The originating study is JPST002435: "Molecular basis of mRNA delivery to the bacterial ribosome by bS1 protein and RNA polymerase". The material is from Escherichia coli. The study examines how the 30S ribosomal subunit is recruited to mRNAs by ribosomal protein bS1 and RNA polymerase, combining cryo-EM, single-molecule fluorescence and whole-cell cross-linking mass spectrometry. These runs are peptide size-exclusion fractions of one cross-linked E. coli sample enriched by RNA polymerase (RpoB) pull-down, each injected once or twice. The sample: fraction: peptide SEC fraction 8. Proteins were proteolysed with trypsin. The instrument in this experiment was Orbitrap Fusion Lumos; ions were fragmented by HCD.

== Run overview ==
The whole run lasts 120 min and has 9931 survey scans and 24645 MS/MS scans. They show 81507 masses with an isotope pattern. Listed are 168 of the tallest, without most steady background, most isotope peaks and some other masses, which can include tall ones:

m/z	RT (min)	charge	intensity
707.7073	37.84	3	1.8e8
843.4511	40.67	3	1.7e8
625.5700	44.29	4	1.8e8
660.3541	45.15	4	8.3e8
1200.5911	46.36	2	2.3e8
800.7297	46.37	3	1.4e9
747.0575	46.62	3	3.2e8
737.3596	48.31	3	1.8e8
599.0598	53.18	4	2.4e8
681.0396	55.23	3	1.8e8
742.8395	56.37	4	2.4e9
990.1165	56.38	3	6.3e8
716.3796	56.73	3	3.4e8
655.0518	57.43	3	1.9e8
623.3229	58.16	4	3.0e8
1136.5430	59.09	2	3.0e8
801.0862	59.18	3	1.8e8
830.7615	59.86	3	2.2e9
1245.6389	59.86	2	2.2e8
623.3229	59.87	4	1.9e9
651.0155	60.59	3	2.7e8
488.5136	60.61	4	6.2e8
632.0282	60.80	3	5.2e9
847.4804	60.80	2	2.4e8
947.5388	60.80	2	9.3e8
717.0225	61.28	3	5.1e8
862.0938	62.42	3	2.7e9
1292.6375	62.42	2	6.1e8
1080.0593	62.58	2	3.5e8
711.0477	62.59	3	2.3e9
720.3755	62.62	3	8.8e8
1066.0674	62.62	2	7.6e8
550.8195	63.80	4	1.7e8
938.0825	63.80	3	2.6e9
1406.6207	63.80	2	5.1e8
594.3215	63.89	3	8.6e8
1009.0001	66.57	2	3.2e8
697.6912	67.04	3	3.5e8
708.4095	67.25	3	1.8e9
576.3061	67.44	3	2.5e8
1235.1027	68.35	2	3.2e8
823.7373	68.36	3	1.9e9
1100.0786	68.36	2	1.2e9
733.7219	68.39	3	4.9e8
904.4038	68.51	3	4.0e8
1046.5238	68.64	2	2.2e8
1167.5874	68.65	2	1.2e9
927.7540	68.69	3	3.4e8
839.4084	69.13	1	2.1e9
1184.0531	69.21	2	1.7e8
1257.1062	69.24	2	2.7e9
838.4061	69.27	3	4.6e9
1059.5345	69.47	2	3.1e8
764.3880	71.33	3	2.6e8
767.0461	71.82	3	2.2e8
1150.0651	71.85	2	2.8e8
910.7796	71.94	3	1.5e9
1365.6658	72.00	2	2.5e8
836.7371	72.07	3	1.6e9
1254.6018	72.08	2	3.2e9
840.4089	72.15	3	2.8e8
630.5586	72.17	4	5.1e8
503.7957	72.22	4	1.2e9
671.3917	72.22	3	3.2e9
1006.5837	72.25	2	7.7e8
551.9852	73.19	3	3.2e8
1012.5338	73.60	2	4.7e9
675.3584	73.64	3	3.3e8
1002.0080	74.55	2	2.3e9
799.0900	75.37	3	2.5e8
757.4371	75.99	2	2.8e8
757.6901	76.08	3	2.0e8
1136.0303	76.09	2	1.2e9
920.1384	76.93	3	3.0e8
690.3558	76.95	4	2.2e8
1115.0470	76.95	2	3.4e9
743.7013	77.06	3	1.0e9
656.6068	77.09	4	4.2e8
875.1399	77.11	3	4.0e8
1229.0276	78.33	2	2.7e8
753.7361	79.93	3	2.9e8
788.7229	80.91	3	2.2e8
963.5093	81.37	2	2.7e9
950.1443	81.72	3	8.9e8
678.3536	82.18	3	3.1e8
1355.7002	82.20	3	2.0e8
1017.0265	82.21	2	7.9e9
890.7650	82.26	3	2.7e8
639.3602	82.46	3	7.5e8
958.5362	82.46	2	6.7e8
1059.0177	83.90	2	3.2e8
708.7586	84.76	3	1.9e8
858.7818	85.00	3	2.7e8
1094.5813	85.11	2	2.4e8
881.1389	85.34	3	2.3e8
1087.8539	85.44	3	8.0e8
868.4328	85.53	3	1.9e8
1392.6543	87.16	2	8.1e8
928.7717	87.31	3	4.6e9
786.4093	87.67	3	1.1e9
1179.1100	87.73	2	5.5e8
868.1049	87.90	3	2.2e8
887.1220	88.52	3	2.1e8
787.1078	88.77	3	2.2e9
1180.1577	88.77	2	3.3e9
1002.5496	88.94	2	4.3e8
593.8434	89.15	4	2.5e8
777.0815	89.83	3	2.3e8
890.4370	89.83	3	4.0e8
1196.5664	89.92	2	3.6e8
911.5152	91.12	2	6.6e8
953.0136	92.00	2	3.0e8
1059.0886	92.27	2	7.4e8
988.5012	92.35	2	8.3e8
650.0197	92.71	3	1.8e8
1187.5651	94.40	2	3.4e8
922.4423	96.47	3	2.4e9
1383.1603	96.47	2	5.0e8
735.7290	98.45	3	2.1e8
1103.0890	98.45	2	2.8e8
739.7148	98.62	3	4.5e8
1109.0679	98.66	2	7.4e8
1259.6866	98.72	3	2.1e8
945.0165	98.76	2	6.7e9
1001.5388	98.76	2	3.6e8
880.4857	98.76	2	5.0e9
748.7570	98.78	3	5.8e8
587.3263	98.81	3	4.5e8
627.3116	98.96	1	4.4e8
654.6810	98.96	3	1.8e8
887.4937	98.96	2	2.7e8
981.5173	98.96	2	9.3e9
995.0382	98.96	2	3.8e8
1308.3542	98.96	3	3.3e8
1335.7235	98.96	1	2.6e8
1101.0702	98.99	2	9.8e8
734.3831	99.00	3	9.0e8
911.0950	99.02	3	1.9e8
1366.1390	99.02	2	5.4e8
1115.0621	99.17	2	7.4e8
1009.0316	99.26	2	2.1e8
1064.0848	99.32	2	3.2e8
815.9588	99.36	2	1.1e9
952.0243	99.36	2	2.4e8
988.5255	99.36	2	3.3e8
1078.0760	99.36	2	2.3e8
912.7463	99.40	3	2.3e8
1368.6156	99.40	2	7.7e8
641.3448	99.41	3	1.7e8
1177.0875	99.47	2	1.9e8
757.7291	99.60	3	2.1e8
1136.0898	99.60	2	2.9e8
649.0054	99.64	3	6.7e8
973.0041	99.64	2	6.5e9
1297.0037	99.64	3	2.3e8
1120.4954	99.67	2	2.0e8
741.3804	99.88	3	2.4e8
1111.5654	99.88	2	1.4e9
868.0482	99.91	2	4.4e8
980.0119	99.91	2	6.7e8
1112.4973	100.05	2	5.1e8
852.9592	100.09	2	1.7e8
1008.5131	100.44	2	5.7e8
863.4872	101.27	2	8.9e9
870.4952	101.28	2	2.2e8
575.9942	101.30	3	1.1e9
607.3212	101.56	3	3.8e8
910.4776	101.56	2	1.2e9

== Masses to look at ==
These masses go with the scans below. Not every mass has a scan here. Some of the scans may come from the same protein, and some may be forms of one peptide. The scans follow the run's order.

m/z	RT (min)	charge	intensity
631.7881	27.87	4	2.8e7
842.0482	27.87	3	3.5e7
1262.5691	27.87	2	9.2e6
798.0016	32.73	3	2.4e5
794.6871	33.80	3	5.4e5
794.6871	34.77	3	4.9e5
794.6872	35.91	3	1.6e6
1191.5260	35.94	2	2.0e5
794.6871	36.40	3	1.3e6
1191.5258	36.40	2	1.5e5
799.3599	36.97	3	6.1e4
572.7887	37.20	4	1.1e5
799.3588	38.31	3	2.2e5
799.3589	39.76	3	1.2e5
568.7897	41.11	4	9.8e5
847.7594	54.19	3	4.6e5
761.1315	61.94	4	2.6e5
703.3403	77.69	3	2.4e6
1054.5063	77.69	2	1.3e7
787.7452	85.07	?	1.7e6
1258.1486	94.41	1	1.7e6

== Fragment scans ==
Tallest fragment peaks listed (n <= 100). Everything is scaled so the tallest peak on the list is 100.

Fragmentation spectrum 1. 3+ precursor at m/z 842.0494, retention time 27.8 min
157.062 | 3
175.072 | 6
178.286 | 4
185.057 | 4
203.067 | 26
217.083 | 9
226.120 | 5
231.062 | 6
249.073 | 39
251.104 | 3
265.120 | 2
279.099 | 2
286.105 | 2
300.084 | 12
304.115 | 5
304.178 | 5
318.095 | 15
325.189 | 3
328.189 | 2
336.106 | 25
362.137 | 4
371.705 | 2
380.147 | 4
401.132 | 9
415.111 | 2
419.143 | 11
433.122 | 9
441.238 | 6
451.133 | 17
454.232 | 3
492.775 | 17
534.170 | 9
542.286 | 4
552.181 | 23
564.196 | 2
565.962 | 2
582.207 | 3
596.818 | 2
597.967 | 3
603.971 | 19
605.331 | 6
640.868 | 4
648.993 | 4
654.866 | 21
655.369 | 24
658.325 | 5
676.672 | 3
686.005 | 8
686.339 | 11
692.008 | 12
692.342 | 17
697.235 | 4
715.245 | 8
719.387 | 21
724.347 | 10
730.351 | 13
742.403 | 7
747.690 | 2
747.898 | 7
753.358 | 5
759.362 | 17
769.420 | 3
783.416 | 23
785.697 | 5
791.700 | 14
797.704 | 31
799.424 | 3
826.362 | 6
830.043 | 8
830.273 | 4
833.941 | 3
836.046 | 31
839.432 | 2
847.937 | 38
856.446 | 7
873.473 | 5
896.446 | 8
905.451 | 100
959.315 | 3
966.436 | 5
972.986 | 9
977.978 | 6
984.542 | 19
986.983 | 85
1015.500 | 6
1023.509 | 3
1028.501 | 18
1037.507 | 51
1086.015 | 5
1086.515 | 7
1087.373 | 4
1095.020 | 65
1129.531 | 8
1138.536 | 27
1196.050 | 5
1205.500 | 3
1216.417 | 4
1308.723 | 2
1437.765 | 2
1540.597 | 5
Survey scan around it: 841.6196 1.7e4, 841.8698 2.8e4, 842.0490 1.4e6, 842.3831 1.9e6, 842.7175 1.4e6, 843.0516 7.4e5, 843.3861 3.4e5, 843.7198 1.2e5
First choice: RFHTLSGGKPQVEGAEDYTDSDD - 99%
Assigned peaks: 249.07 (y2) | 336.11 (y3) | 451.13 (y4) | 552.18 (y5) | 715.25 (y6) | 830.27 (y7) | 959.32 (y8) | 1087.37 (y10) | 1216.42 (y11) | 1540.60 (y14) | 304.18 (b2) | 441.24 (b3) | 542.29 (b4) | 655.37 (b5) | 328.19 (b5++) | 742.40 (b6) | 371.71 (b6++) | 799.42 (b7) | 856.45 (b8) | 984.54 (b9) | 492.78 (b9++) | 605.33 (b11++) | 1308.72 (b12) | 654.87 (b12++) | 1437.77 (b13) | 719.39 (b13++) | 747.90 (b14++) | 783.42 (b15++) | 847.94 (b16++) | 905.45 (b17++) | 986.98 (b18++) | 1037.51 (b19++) | 1095.02 (b20++) | 1138.54 (b21++) | 1196.05 (b22++) | 231.06 (y2-H2O) | 318.10 (y3-H2O) | 433.12 (y4-H2O) | 534.17 (y5-H2O) | 697.24 (y6-H2O) | 596.82 (b11-NH3++) | 896.45 (b17-H2O++) | 977.98 (b18-H2O++) | 1028.50 (b19-H2O++) | 1086.02 (b20-H2O++) | 1086.52 (b20-NH3++) | 1129.53 (b21-H2O++) | 836.05 (prec-H2O+++) | 175.07 (int. DS-CO) | 185.06 (int. DS-H2O) | 203.07 (int. DS) | 217.08 (int. TD) | 226.12 (int. PQ) | 251.10 (int. DY-CO) | 265.12 (int. YT) | 279.10 (int. DY) | 286.11 (int. TDS-H2O) | 304.12 (int. TDS) | 325.19 (int. PQV) | 362.14 (int. DYT-H2O) | 380.15 (int. DYT) | 419.14 (int. TDSD) | 454.23 (int. PQVE)

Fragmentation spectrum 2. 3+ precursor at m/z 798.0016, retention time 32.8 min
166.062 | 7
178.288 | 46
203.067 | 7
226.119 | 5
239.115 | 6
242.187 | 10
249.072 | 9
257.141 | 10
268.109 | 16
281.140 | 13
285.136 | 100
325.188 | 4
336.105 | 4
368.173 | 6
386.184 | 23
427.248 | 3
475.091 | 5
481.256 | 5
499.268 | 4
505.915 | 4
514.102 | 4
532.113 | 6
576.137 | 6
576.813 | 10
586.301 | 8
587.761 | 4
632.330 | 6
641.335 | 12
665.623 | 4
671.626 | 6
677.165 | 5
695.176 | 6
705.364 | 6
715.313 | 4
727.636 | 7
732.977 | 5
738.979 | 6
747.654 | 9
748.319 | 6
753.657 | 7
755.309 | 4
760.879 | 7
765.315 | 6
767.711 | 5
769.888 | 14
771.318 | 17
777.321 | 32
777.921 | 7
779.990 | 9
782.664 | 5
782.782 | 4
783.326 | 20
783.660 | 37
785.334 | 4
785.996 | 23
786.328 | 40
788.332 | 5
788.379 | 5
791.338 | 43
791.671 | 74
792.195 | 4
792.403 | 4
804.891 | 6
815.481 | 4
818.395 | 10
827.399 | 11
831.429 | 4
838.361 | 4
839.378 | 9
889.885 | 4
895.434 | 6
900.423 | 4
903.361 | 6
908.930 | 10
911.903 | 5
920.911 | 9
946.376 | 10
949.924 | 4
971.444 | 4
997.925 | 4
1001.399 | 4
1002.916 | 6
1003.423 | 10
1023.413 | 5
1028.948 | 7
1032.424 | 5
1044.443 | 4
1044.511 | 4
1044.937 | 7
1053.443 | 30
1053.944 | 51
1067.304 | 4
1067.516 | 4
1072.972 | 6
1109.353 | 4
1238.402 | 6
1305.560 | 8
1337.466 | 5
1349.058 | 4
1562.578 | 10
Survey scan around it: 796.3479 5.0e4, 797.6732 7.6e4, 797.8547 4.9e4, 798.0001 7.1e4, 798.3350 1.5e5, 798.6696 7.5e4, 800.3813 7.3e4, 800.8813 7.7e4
Compared with scan 1, this peptide measures about 132.14 Da lighter. The peaks in common include scan 1's y2 and y3. Moved by the same mass, divided by the ion's charge: that scan's b20++ to 1028.95 (b19++ here).
First choice: FHTLSGGKPQVEGAEDYTDSDD and an aluminium ion in place of three protons (+23.958 Da), position not fixed by the fragments - 90%
Assigned peaks: 249.07 (y2) | 336.11 (y3) | 475.09 (y4) | 576.14 (y5) | 285.14 (b2) | 386.18 (b3) | 499.27 (b4) | 586.30 (b5) | 576.81 (b11++) | 641.34 (b12++) | 705.36 (b14++) | 769.89 (b15++) | 827.40 (b16++) | 908.93 (b17++) | 1028.95 (b19++) | 368.17 (b3-H2O) | 481.26 (b4-H2O) | 632.33 (b12-H2O++) | 760.88 (b15-H2O++) | 818.40 (b16-H2O++) | 900.42 (b17-NH3++) | 257.14 (a2) | 325.19 (int. PQV)

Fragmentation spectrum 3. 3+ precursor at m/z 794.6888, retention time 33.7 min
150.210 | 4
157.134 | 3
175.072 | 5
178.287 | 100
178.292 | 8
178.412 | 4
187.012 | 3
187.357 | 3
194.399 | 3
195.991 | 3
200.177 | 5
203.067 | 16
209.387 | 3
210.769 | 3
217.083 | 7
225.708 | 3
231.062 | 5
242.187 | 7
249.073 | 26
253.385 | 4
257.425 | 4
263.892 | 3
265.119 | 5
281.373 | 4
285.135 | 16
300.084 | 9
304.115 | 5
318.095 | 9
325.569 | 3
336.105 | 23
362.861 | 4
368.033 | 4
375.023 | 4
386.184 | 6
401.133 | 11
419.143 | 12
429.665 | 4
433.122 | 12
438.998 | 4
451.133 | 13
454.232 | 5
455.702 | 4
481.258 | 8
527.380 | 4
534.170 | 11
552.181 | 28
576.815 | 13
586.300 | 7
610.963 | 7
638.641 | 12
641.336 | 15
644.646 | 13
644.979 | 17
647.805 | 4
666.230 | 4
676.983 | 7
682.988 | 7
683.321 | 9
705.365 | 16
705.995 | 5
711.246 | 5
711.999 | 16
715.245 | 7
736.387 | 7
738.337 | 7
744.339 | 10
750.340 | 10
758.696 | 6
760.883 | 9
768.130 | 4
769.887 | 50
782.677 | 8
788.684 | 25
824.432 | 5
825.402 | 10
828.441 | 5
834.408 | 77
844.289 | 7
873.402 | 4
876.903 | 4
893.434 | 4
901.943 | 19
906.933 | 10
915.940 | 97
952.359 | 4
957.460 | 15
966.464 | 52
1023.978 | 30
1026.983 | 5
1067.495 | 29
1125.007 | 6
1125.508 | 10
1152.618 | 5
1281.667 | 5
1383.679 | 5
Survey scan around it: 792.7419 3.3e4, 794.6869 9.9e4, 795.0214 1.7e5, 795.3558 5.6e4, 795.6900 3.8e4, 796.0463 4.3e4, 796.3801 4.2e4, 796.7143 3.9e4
First choice: unassigned

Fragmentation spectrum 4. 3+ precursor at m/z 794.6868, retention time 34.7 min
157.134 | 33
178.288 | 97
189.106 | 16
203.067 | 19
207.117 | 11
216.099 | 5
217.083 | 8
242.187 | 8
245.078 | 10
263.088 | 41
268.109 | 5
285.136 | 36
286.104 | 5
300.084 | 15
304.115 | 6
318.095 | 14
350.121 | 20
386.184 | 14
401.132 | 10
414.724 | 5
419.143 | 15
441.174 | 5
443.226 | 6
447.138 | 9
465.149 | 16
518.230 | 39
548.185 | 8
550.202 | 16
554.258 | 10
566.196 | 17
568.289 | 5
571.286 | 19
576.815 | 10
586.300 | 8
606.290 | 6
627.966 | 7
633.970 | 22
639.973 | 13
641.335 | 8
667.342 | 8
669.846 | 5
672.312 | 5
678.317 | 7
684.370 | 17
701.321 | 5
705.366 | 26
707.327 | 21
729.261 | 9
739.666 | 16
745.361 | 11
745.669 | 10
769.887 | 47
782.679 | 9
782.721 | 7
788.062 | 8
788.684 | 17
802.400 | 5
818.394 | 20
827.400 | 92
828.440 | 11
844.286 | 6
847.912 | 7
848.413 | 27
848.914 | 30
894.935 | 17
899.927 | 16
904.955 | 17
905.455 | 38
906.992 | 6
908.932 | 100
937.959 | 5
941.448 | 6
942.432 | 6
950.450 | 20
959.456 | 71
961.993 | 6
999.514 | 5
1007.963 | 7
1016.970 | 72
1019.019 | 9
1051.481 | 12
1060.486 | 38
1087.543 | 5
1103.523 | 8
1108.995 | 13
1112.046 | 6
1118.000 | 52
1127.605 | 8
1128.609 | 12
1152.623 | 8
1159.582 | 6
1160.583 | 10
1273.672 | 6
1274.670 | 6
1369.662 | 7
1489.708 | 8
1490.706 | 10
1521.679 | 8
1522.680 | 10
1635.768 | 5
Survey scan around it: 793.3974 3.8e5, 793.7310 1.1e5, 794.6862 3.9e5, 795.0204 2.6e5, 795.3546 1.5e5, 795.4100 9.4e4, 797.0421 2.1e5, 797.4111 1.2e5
First choice: unknown

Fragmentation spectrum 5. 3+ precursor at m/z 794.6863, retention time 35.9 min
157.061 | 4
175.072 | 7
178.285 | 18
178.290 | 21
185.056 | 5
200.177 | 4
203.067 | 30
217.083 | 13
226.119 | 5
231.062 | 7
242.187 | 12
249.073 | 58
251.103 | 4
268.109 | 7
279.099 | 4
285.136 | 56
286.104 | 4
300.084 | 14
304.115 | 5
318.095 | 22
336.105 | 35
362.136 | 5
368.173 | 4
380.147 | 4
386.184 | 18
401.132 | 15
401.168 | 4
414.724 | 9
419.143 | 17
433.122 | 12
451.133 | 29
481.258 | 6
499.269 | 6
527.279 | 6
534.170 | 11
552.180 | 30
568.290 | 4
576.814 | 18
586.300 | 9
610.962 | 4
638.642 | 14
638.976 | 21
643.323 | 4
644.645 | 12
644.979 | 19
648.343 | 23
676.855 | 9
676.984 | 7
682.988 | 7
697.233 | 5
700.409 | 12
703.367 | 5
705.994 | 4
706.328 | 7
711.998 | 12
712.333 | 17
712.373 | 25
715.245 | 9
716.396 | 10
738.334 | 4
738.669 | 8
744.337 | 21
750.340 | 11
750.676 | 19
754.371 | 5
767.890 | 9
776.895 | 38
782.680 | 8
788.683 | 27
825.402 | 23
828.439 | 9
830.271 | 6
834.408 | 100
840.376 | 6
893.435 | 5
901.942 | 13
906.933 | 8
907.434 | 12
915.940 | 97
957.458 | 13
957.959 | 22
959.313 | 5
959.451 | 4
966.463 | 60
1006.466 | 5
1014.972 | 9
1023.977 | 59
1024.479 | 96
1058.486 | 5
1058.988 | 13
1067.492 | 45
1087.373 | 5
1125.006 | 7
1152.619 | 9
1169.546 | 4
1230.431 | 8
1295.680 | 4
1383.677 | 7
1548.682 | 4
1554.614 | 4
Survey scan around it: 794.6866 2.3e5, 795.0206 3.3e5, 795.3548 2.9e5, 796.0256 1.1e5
Compared with scan 2, this peptide measures about 9.95 Da lighter. Shared peaks include that scan's b2, b3, b4, b5, b11++, y2 and y3. Shifted by that mass, divided by the ion's charge: that scan's b19++ to 1023.98.
First choice: FHTLSGGKPQVE(+14.02)GAEDYTDSDD - 90%
Assigned peaks: 249.07 (y2) | 336.11 (y3) | 451.13 (y4) | 552.18 (y5) | 715.25 (y6) | 830.27 (y7) | 959.31 (y8) | 1087.37 (y10) | 1230.43 (y11) | 1554.61 (y14) | 285.14 (b2) | 386.18 (b3) | 499.27 (b4) | 586.30 (b5) | 643.32 (b6) | 828.44 (b8) | 414.72 (b8++) | 527.28 (b10++) | 1152.62 (b11) | 576.81 (b11++) | 1295.68 (b12) | 648.34 (b12++) | 676.86 (b13++) | 712.37 (b14++) | 776.90 (b15++) | 834.41 (b16++) | 915.94 (b17++) | 966.46 (b18++) | 1023.98 (b19++) | 1067.49 (b20++) | 1125.01 (b21++) | 231.06 (y2-H2O) | 318.10 (y3-H2O) | 433.12 (y4-H2O) | 534.17 (y5-H2O) | 697.23 (y6-H2O) | 368.17 (b3-H2O) | 481.26 (b4-H2O) | 568.29 (b5-H2O) | 703.37 (b14-H2O++) | 767.89 (b15-H2O++) | 825.40 (b16-H2O++) | 906.93 (b17-H2O++) | 907.43 (b17-NH3++) | 957.46 (b18-H2O++) | 957.96 (b18-NH3++) | 1014.97 (b19-H2O++) | 1058.49 (b20-H2O++) | 1058.99 (b20-NH3++) | 788.68 (prec-H2O+++) | 175.07 (int. DS-CO) | 185.06 (int. DS-H2O) | 203.07 (int. DS) | 217.08 (int. TD) | 226.12 (int. PQ) | 251.10 (int. DY-CO) | 279.10 (int. DY) | 286.10 (int. TDS-H2O) | 304.12 (int. TDS) | 362.14 (int. DYT-H2O) | 380.15 (int. DYT) | 401.17 (int. E(+14.02)GAE) | 419.14 (int. TDSD) | 1024.48 (b19++ iso1)

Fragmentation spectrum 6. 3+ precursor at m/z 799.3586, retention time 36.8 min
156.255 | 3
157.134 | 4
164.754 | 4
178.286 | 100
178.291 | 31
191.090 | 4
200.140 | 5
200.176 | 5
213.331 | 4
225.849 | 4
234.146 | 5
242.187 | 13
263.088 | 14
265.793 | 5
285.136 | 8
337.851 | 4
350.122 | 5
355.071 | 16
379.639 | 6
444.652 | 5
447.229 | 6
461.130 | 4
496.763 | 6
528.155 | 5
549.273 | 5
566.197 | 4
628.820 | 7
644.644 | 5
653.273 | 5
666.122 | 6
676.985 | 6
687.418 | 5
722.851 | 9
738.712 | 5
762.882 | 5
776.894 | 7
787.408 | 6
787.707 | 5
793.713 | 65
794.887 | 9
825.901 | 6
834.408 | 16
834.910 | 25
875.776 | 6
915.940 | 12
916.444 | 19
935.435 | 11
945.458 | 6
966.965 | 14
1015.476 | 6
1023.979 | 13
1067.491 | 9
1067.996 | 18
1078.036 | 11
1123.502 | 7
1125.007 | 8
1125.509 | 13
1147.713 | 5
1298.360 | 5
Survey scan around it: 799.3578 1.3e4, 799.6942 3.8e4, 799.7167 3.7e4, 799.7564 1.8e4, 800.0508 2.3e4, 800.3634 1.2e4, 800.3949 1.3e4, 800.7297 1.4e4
First choice: unidentified

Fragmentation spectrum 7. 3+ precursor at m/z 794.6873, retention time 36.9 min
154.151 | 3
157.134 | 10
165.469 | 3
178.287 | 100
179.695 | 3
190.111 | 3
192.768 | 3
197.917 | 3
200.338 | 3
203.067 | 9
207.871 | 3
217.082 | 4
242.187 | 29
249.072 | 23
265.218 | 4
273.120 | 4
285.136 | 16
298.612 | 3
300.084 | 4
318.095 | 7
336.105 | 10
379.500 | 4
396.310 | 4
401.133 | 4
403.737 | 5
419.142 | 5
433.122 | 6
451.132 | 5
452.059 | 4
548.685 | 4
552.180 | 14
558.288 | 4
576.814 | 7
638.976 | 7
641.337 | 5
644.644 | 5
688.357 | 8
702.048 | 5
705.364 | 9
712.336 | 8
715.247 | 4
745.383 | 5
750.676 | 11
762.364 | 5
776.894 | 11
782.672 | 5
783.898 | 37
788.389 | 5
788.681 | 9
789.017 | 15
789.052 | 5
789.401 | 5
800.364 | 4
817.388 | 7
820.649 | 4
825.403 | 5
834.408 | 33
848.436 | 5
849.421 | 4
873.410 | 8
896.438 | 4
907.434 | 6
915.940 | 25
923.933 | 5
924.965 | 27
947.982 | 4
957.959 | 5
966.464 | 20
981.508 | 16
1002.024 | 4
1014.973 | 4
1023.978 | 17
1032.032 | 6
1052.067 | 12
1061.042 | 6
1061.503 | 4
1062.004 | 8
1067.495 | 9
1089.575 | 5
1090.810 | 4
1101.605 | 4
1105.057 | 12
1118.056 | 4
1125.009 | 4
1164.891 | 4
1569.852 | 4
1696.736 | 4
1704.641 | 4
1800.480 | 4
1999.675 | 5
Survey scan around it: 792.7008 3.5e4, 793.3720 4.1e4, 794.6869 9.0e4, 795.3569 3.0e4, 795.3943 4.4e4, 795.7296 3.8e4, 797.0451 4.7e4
The same precursor as scan 5. A modification may sit on another residue here, which would move the fragments between the two sites. Recurring here: scan 5's b19++, b20++, b21++, y2, y3, y4, y5 and y6.
First choice: FHTLSGGKPQVEGAE(+14.02)DYTDSDD - 85%
Assigned peaks: 249.07 (y2) | 336.11 (y3) | 451.13 (y4) | 552.18 (y5) | 715.25 (y6) | 285.14 (b2) | 576.81 (b11++) | 641.34 (b12++) | 705.36 (b14++) | 776.89 (b15++) | 834.41 (b16++) | 915.94 (b17++) | 966.46 (b18++) | 1023.98 (b19++) | 1067.50 (b20++) | 1125.01 (b21++) | 318.10 (y3-H2O) | 433.12 (y4-H2O) | 825.40 (b16-H2O++) | 907.43 (b17-NH3++) | 957.96 (b18-NH3++) | 1014.97 (b19-H2O++) | 788.68 (prec-H2O+++) | 789.02 (prec-NH3+++) | 419.14 (int. TDSD)

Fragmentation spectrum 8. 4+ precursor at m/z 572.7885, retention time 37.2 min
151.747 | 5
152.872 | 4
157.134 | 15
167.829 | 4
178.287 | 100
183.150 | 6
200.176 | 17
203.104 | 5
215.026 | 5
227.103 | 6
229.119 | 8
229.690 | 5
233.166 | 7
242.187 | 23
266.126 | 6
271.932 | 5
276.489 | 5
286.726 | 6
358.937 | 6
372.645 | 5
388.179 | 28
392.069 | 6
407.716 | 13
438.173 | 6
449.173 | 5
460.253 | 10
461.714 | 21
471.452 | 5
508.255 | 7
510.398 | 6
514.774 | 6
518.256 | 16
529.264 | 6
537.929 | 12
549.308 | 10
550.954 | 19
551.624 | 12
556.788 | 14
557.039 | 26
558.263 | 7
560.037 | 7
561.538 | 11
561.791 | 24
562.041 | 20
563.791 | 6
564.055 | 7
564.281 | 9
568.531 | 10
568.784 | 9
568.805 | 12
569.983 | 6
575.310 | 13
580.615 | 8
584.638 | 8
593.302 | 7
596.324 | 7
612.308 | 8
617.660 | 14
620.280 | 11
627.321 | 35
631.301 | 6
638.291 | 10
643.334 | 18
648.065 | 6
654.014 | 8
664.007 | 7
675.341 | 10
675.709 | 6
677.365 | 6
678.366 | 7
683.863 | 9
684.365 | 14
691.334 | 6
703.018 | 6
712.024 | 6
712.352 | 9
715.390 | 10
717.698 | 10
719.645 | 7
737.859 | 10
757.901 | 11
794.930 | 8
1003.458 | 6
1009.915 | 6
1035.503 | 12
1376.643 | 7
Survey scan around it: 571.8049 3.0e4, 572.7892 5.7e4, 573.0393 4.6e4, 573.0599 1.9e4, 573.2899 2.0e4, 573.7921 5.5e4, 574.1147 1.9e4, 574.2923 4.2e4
First choice: HQGDVTHFLPENVHQALM(+15.99)AK - 99%
Assigned peaks: 549.31 (y5) | 677.37 (y6) | 407.72 (y7++) | 627.32 (y11++) | 683.86 (y12++) | 550.95 (y14+++) | 584.64 (y15+++) | 617.66 (y16+++) | 717.70 (y19+++) | 266.13 (b2) | 438.17 (b4) | 638.29 (b6) | 388.18 (b7++) | 461.71 (b8++) | 1035.50 (b9) | 518.26 (b9++) | 631.30 (b11++) | 737.86 (b13++) | 537.93 (b14+++) | 580.62 (b15+++) | 620.28 (b6-H2O) | 558.26 (b10-NH3++) | 556.79 (prec-CH4SO++++) | 568.53 (prec-NH3++++) | 557.04 (prec-CH4SO++++ iso1) | 568.78 (prec-NH3++++ iso1) | 684.37 (y12++ iso1)

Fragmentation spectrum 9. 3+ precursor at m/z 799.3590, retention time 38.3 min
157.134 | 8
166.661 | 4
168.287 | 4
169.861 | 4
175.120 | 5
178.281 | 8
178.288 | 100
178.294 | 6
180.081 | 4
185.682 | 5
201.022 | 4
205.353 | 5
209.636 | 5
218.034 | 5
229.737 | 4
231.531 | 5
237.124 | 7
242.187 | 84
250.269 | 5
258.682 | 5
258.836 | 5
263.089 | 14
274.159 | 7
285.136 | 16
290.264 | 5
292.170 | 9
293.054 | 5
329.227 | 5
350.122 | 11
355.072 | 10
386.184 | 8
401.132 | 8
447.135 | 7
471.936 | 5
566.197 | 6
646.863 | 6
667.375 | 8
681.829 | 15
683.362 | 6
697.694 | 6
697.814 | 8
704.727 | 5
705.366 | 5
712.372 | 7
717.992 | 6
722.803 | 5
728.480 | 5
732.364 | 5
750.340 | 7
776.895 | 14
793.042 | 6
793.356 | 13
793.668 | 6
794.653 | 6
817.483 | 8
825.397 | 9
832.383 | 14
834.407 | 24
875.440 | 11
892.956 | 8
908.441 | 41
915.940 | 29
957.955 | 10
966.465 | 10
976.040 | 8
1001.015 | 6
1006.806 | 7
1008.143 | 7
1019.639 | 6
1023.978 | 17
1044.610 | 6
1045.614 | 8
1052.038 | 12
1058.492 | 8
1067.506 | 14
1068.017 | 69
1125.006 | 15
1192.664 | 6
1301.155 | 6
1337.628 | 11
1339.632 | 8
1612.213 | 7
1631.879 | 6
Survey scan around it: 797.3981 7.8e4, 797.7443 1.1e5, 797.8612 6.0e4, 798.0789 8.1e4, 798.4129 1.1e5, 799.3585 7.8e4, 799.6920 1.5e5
First choice: no peptide assigned

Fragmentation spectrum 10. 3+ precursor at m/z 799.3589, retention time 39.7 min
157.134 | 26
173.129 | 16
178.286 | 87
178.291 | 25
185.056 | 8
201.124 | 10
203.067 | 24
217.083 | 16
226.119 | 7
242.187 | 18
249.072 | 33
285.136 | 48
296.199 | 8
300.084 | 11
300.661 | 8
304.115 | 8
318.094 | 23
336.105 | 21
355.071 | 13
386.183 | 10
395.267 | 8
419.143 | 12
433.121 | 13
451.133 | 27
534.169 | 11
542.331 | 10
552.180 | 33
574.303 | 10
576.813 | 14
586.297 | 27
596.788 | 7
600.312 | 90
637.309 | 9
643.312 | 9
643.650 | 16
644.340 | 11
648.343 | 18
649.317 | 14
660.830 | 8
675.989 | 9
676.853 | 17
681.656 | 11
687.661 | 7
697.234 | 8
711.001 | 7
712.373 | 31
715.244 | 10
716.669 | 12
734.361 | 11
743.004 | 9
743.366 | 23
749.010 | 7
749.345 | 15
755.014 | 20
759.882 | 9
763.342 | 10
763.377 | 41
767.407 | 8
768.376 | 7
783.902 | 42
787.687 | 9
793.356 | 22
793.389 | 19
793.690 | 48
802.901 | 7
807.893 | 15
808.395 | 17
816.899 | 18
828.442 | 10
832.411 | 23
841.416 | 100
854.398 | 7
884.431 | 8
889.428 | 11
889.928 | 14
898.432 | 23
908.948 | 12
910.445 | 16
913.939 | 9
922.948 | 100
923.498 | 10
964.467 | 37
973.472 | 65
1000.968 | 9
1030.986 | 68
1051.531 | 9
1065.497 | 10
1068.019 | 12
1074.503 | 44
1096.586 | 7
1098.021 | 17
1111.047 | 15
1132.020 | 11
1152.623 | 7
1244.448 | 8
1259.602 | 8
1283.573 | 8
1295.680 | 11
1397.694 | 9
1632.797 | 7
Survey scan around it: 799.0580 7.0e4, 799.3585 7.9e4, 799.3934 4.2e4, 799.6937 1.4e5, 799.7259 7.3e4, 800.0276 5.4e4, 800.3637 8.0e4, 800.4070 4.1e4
Against scan 7, this peptide measures about 14.01 Da heavier. Recurring here: that scan's b2, b11++, y2, y3, y4, y5 and y6. Shifted by that mass, divided by the ion's charge: scan 7's b12++ to 648.34, b14++ to 712.37, b15++ to 783.90, b16++ to 841.42, b17++ to 922.95.
First choice: FHTLSGGKPQVE(+14.02)GAE(+14.02)DYTDSDD - 85%
Assigned peaks: 249.07 (y2) | 336.11 (y3) | 451.13 (y4) | 552.18 (y5) | 715.24 (y6) | 1244.45 (y11) | 285.14 (b2) | 386.18 (b3) | 586.30 (b5) | 828.44 (b8) | 1152.62 (b11) | 576.81 (b11++) | 1295.68 (b12) | 648.34 (b12++) | 676.85 (b13++) | 712.37 (b14++) | 783.90 (b15++) | 841.42 (b16++) | 922.95 (b17++) | 973.47 (b18++) | 1030.99 (b19++) | 1074.50 (b20++) | 1132.02 (b21++) | 318.09 (y3-H2O) | 433.12 (y4-H2O) | 534.17 (y5-H2O) | 697.23 (y6-H2O) | 832.41 (b16-H2O++) | 913.94 (b17-H2O++) | 964.47 (b18-H2O++) | 1065.50 (b20-H2O++) | 793.36 (prec-H2O+++) | 793.69 (prec-NH3+++) | 173.13 (int. LS-CO) | 185.06 (int. DS-H2O) | 201.12 (int. LS) | 203.07 (int. DS) | 217.08 (int. TD) | 226.12 (int. PQ) | 304.12 (int. TDS) | 419.14 (int. TDSD)

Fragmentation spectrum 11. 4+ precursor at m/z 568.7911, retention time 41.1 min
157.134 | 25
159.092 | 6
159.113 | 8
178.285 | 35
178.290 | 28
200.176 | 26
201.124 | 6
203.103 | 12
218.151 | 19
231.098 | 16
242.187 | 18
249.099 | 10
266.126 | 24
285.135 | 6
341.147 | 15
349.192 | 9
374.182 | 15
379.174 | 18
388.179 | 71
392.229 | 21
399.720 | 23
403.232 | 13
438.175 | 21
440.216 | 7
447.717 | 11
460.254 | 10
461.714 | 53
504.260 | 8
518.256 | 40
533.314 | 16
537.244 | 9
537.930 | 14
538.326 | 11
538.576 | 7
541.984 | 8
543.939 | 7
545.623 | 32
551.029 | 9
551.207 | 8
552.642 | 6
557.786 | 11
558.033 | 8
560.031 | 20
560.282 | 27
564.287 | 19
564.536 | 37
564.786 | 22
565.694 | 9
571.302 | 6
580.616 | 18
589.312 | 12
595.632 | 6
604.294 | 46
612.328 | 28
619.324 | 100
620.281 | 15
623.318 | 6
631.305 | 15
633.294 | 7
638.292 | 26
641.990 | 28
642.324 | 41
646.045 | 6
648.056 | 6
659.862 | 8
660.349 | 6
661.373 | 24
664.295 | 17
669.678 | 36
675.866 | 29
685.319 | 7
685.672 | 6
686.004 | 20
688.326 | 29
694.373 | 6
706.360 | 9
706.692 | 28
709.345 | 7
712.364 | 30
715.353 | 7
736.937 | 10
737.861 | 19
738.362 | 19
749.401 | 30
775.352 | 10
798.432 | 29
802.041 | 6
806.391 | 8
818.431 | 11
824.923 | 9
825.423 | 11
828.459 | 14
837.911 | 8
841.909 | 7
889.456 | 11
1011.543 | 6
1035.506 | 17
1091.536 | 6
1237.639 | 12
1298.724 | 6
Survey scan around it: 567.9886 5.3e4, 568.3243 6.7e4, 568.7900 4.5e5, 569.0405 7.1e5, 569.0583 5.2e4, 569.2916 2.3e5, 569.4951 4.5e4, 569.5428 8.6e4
Relative to scan 8, this peptide measures about 15.99 Da lighter. Shared peaks include scan 8's b7++, b8++, b9, b9++, b11++, b13++, b14+++ and b15+++. Shifted by that mass, divided by the ion's charge: scan 8's y5 to 533.31, y6 to 661.37, y7++ to 399.72, y11++ to 619.32, y12++ to 675.87.
First choice: HQGDVTHFLPENVHQALMAK - 99%
Assigned peaks: 218.15 (y2) | 349.19 (y3) | 533.31 (y5) | 661.37 (y6) | 798.43 (y7) | 399.72 (y7++) | 1011.54 (y9) | 1237.64 (y11) | 619.32 (y11++) | 675.87 (y12++) | 749.40 (y13++) | 545.62 (y14+++) | 612.33 (y16+++) | 669.68 (y18+++) | 712.36 (y19+++) | 266.13 (b2) | 438.18 (b4) | 537.24 (b5) | 638.29 (b6) | 775.35 (b7) | 388.18 (b7++) | 461.71 (b8++) | 1035.51 (b9) | 518.26 (b9++) | 631.31 (b11++) | 688.33 (b12++) | 737.86 (b13++) | 806.39 (b14++) | 537.93 (b14+++) | 580.62 (b15+++) | 604.29 (b16+++) | 641.99 (b17+++) | 685.67 (b18+++) | 709.35 (b19+++) | 201.12 (y2-NH3) | 249.10 (b2-NH3) | 620.28 (b6-H2O) | 379.17 (b7-H2O++) | 564.29 (prec-H2O++++) | 564.54 (prec-NH3++++) | 285.14 (int. HF) | 341.15 (int. PEN) | 440.22 (int. PENV) | 564.79 (prec-NH3++++ iso1) | 642.32 (b17+++ iso1) | 738.36 (b13++ iso1)

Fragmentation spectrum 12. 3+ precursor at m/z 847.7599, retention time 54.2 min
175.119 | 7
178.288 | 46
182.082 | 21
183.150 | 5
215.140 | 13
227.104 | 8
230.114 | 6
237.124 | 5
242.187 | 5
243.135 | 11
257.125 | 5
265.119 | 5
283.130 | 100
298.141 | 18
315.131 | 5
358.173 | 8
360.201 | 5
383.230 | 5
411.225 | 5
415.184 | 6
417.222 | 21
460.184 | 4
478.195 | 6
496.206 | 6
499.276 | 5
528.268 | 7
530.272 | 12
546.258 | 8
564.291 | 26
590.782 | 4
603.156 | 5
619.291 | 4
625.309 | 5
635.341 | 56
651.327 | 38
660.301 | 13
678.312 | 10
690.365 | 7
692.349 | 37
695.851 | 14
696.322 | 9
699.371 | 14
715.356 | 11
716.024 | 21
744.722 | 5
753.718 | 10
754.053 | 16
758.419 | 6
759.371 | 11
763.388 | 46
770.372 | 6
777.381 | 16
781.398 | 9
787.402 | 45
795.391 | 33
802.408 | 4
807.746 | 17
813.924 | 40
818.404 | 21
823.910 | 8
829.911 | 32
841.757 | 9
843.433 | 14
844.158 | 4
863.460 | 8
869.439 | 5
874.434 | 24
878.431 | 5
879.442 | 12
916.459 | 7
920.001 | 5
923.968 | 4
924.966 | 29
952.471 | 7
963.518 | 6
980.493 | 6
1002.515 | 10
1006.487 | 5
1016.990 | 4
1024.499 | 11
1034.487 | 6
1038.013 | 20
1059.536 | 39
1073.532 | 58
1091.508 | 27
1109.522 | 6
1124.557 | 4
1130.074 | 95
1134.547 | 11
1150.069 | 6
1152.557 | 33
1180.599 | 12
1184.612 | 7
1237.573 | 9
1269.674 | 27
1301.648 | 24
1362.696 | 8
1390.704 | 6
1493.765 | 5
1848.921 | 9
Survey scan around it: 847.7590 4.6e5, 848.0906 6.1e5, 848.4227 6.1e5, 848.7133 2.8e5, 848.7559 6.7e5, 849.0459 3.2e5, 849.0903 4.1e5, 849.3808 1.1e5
First choice: unassigned

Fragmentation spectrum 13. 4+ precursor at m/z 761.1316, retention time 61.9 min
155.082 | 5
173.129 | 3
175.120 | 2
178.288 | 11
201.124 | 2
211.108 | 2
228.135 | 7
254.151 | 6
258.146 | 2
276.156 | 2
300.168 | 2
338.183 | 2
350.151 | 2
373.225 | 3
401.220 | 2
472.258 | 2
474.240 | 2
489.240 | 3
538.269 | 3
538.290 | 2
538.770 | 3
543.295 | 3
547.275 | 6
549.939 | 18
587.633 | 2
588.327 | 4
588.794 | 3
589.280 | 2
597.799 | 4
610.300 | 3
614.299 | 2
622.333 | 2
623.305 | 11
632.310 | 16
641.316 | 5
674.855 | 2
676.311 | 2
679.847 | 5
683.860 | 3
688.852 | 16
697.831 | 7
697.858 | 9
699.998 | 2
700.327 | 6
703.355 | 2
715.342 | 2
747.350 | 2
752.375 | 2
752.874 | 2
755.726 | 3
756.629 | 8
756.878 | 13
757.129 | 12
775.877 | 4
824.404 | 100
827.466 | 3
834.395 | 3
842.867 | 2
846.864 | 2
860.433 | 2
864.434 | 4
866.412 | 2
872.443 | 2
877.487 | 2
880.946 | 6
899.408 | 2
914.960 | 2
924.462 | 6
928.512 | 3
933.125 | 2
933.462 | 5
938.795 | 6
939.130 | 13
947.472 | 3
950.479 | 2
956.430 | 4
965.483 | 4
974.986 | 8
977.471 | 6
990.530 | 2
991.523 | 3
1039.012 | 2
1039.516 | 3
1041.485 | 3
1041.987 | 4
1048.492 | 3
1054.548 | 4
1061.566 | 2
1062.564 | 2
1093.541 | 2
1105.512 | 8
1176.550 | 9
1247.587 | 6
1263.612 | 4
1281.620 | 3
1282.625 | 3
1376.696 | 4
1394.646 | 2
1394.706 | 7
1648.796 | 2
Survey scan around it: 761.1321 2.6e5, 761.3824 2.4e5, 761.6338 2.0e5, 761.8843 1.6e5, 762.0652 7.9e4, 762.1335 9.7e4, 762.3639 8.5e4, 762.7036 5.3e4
First choice: VQSGIHGNATQTSIPGVFAAGDVMDHIYR - 99%
Assigned peaks: 175.12 (y1) | 338.18 (y2) | 588.33 (y4) | 703.36 (y5) | 834.40 (y6) | 933.46 (y7) | 1048.49 (y8) | 1105.51 (y9) | 1176.55 (y10) | 1247.59 (y11) | 1394.65 (y12) | 697.83 (y12++) | 775.88 (y14++) | 824.40 (y15++) | 549.94 (y15+++) | 880.95 (y16++) | 587.63 (y16+++) | 924.46 (y17++) | 974.99 (y18++) | 1039.01 (y19++) | 938.80 (y27+++) | 228.14 (b2) | 622.33 (b6) | 864.43 (b9) | 965.48 (b10) | 1093.54 (b11) | 547.28 (b11++) | 597.80 (b12++) | 1281.62 (b13) | 641.32 (b13++) | 1394.71 (b14) | 697.86 (b14++) | 211.11 (b2-NH3) | 947.47 (b10-H2O) | 474.24 (b10-H2O++) | 538.27 (b11-H2O++) | 588.79 (b12-H2O++) | 589.28 (b12-NH3++) | 1263.61 (b13-H2O) | 632.31 (b13-H2O++) | 1376.70 (b14-H2O) | 688.85 (b14-H2O++) | 756.63 (prec-H2O++++) | 756.88 (prec-NH3++++) | 155.08 (int. PG) | 173.13 (int. SI-CO) | 201.12 (int. SI) | 254.15 (int. PGV) | 258.15 (int. SGI) | 401.22 (int. PGVF) | 472.26 (int. PGVFA) | 543.30 (int. PGVFAA) | 538.77 (b11-H2O++ iso1) | 757.13 (prec-NH3++++ iso1) | 939.13 (y27+++ iso1) | 1039.52 (y19++ iso1) | 1282.63 (b13 iso1)

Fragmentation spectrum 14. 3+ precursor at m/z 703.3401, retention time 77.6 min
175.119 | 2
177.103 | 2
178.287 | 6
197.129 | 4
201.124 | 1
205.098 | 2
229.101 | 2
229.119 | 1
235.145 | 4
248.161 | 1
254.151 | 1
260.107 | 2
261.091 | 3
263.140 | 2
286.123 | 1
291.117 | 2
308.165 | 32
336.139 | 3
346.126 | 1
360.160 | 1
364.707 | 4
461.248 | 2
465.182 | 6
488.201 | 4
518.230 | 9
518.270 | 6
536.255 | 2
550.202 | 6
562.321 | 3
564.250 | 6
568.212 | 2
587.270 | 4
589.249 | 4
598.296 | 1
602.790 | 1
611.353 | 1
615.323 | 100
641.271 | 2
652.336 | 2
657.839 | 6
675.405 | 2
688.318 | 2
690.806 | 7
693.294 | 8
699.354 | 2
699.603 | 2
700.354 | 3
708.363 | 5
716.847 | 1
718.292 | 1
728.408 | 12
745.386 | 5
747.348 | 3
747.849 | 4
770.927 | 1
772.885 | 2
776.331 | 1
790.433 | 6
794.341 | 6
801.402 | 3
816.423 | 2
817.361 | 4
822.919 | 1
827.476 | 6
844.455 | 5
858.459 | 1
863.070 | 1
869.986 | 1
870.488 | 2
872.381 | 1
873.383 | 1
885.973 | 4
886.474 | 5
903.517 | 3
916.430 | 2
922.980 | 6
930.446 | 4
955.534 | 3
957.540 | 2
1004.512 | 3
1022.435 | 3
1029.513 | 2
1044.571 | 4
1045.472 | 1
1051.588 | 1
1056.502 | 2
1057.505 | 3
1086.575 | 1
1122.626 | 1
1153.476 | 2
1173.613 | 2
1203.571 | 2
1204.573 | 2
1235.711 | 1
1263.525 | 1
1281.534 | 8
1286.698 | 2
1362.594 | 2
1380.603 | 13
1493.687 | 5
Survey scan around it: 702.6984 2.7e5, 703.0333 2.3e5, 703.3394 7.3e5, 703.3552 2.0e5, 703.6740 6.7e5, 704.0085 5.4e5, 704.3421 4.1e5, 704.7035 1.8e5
First choice: GFMEVETPMMQVIPGGASAR - 99%
Assigned peaks: 175.12 (y1) | 461.25 (y5) | 518.27 (y6) | 615.32 (y7) | 308.17 (y7++) | 728.41 (y8) | 364.71 (y8++) | 827.48 (y9) | 955.53 (y10) | 1086.58 (y11) | 657.84 (y13++) | 708.36 (y14++) | 772.89 (y15++) | 205.10 (b2) | 336.14 (b3) | 465.18 (b4) | 564.25 (b5) | 693.29 (b6) | 794.34 (b7) | 1022.44 (b9) | 1153.48 (b10) | 1281.53 (b11) | 1380.60 (b12) | 1493.69 (b13) | 598.30 (y7-NH3) | 699.35 (y14-H2O++) | 776.33 (b7-H2O) | 873.38 (b8-H2O) | 1263.53 (b11-H2O) | 1362.59 (b12-H2O) | 177.10 (a2) | 536.26 (a5) | 201.12 (int. EV-CO) | 229.10 (int. PM) | 229.12 (int. EV) | 260.11 (int. MQ) | 261.09 (int. ME) | 360.16 (int. MEV) | 488.20 (int. PMMQ) | 587.27 (int. PMMQV) | 700.35 (int. PMMQVI)

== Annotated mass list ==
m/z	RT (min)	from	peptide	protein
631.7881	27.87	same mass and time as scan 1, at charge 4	RFHTLSGGKPQVEGAEDYTDSDD	maoP
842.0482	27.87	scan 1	RFHTLSGGKPQVEGAEDYTDSDD	maoP
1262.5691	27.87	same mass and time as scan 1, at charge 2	RFHTLSGGKPQVEGAEDYTDSDD	maoP
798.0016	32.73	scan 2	FHTLSGGKPQVEGAEDYTDSDD with an aluminium ion in place of three protons (+23.958 Da); the site is not settled	maoP
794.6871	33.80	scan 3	unknown	-
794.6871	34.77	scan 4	unknown	-
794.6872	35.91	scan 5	FHTLSGGKPQVE(+14.02)GAEDYTDSDD	maoP
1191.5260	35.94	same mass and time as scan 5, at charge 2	FHTLSGGKPQVE(+14.02)GAEDYTDSDD	maoP
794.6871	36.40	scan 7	FHTLSGGKPQVEGAE(+14.02)DYTDSDD	maoP
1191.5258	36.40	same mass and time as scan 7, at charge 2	FHTLSGGKPQVEGAE(+14.02)DYTDSDD	maoP
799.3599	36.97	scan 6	unknown	-
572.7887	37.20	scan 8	HQGDVTHFLPENVHQALM(+15.99)AK	coaD
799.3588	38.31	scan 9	unknown	-
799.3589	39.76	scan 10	FHTLSGGKPQVE(+14.02)GAE(+14.02)DYTDSDD	maoP
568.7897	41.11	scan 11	HQGDVTHFLPENVHQALMAK	coaD
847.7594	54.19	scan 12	unknown	-
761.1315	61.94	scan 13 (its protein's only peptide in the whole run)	VQSGIHGNATQTSIPGVFAAGDVMDHIYR	trxB (rests on one peptide)
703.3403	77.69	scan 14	GFMEVETPMMQVIPGGASAR	lysU
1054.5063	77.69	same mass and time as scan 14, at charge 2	GFMEVETPMMQVIPGGASAR	lysU
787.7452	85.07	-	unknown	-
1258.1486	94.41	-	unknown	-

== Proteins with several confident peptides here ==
- Scans 1, 2, 5, 7 and 10: 2 peptides of Macrodomain Ori protein (maoP, P0ADN4). These scans cover residues 90-112 of its 112 residues.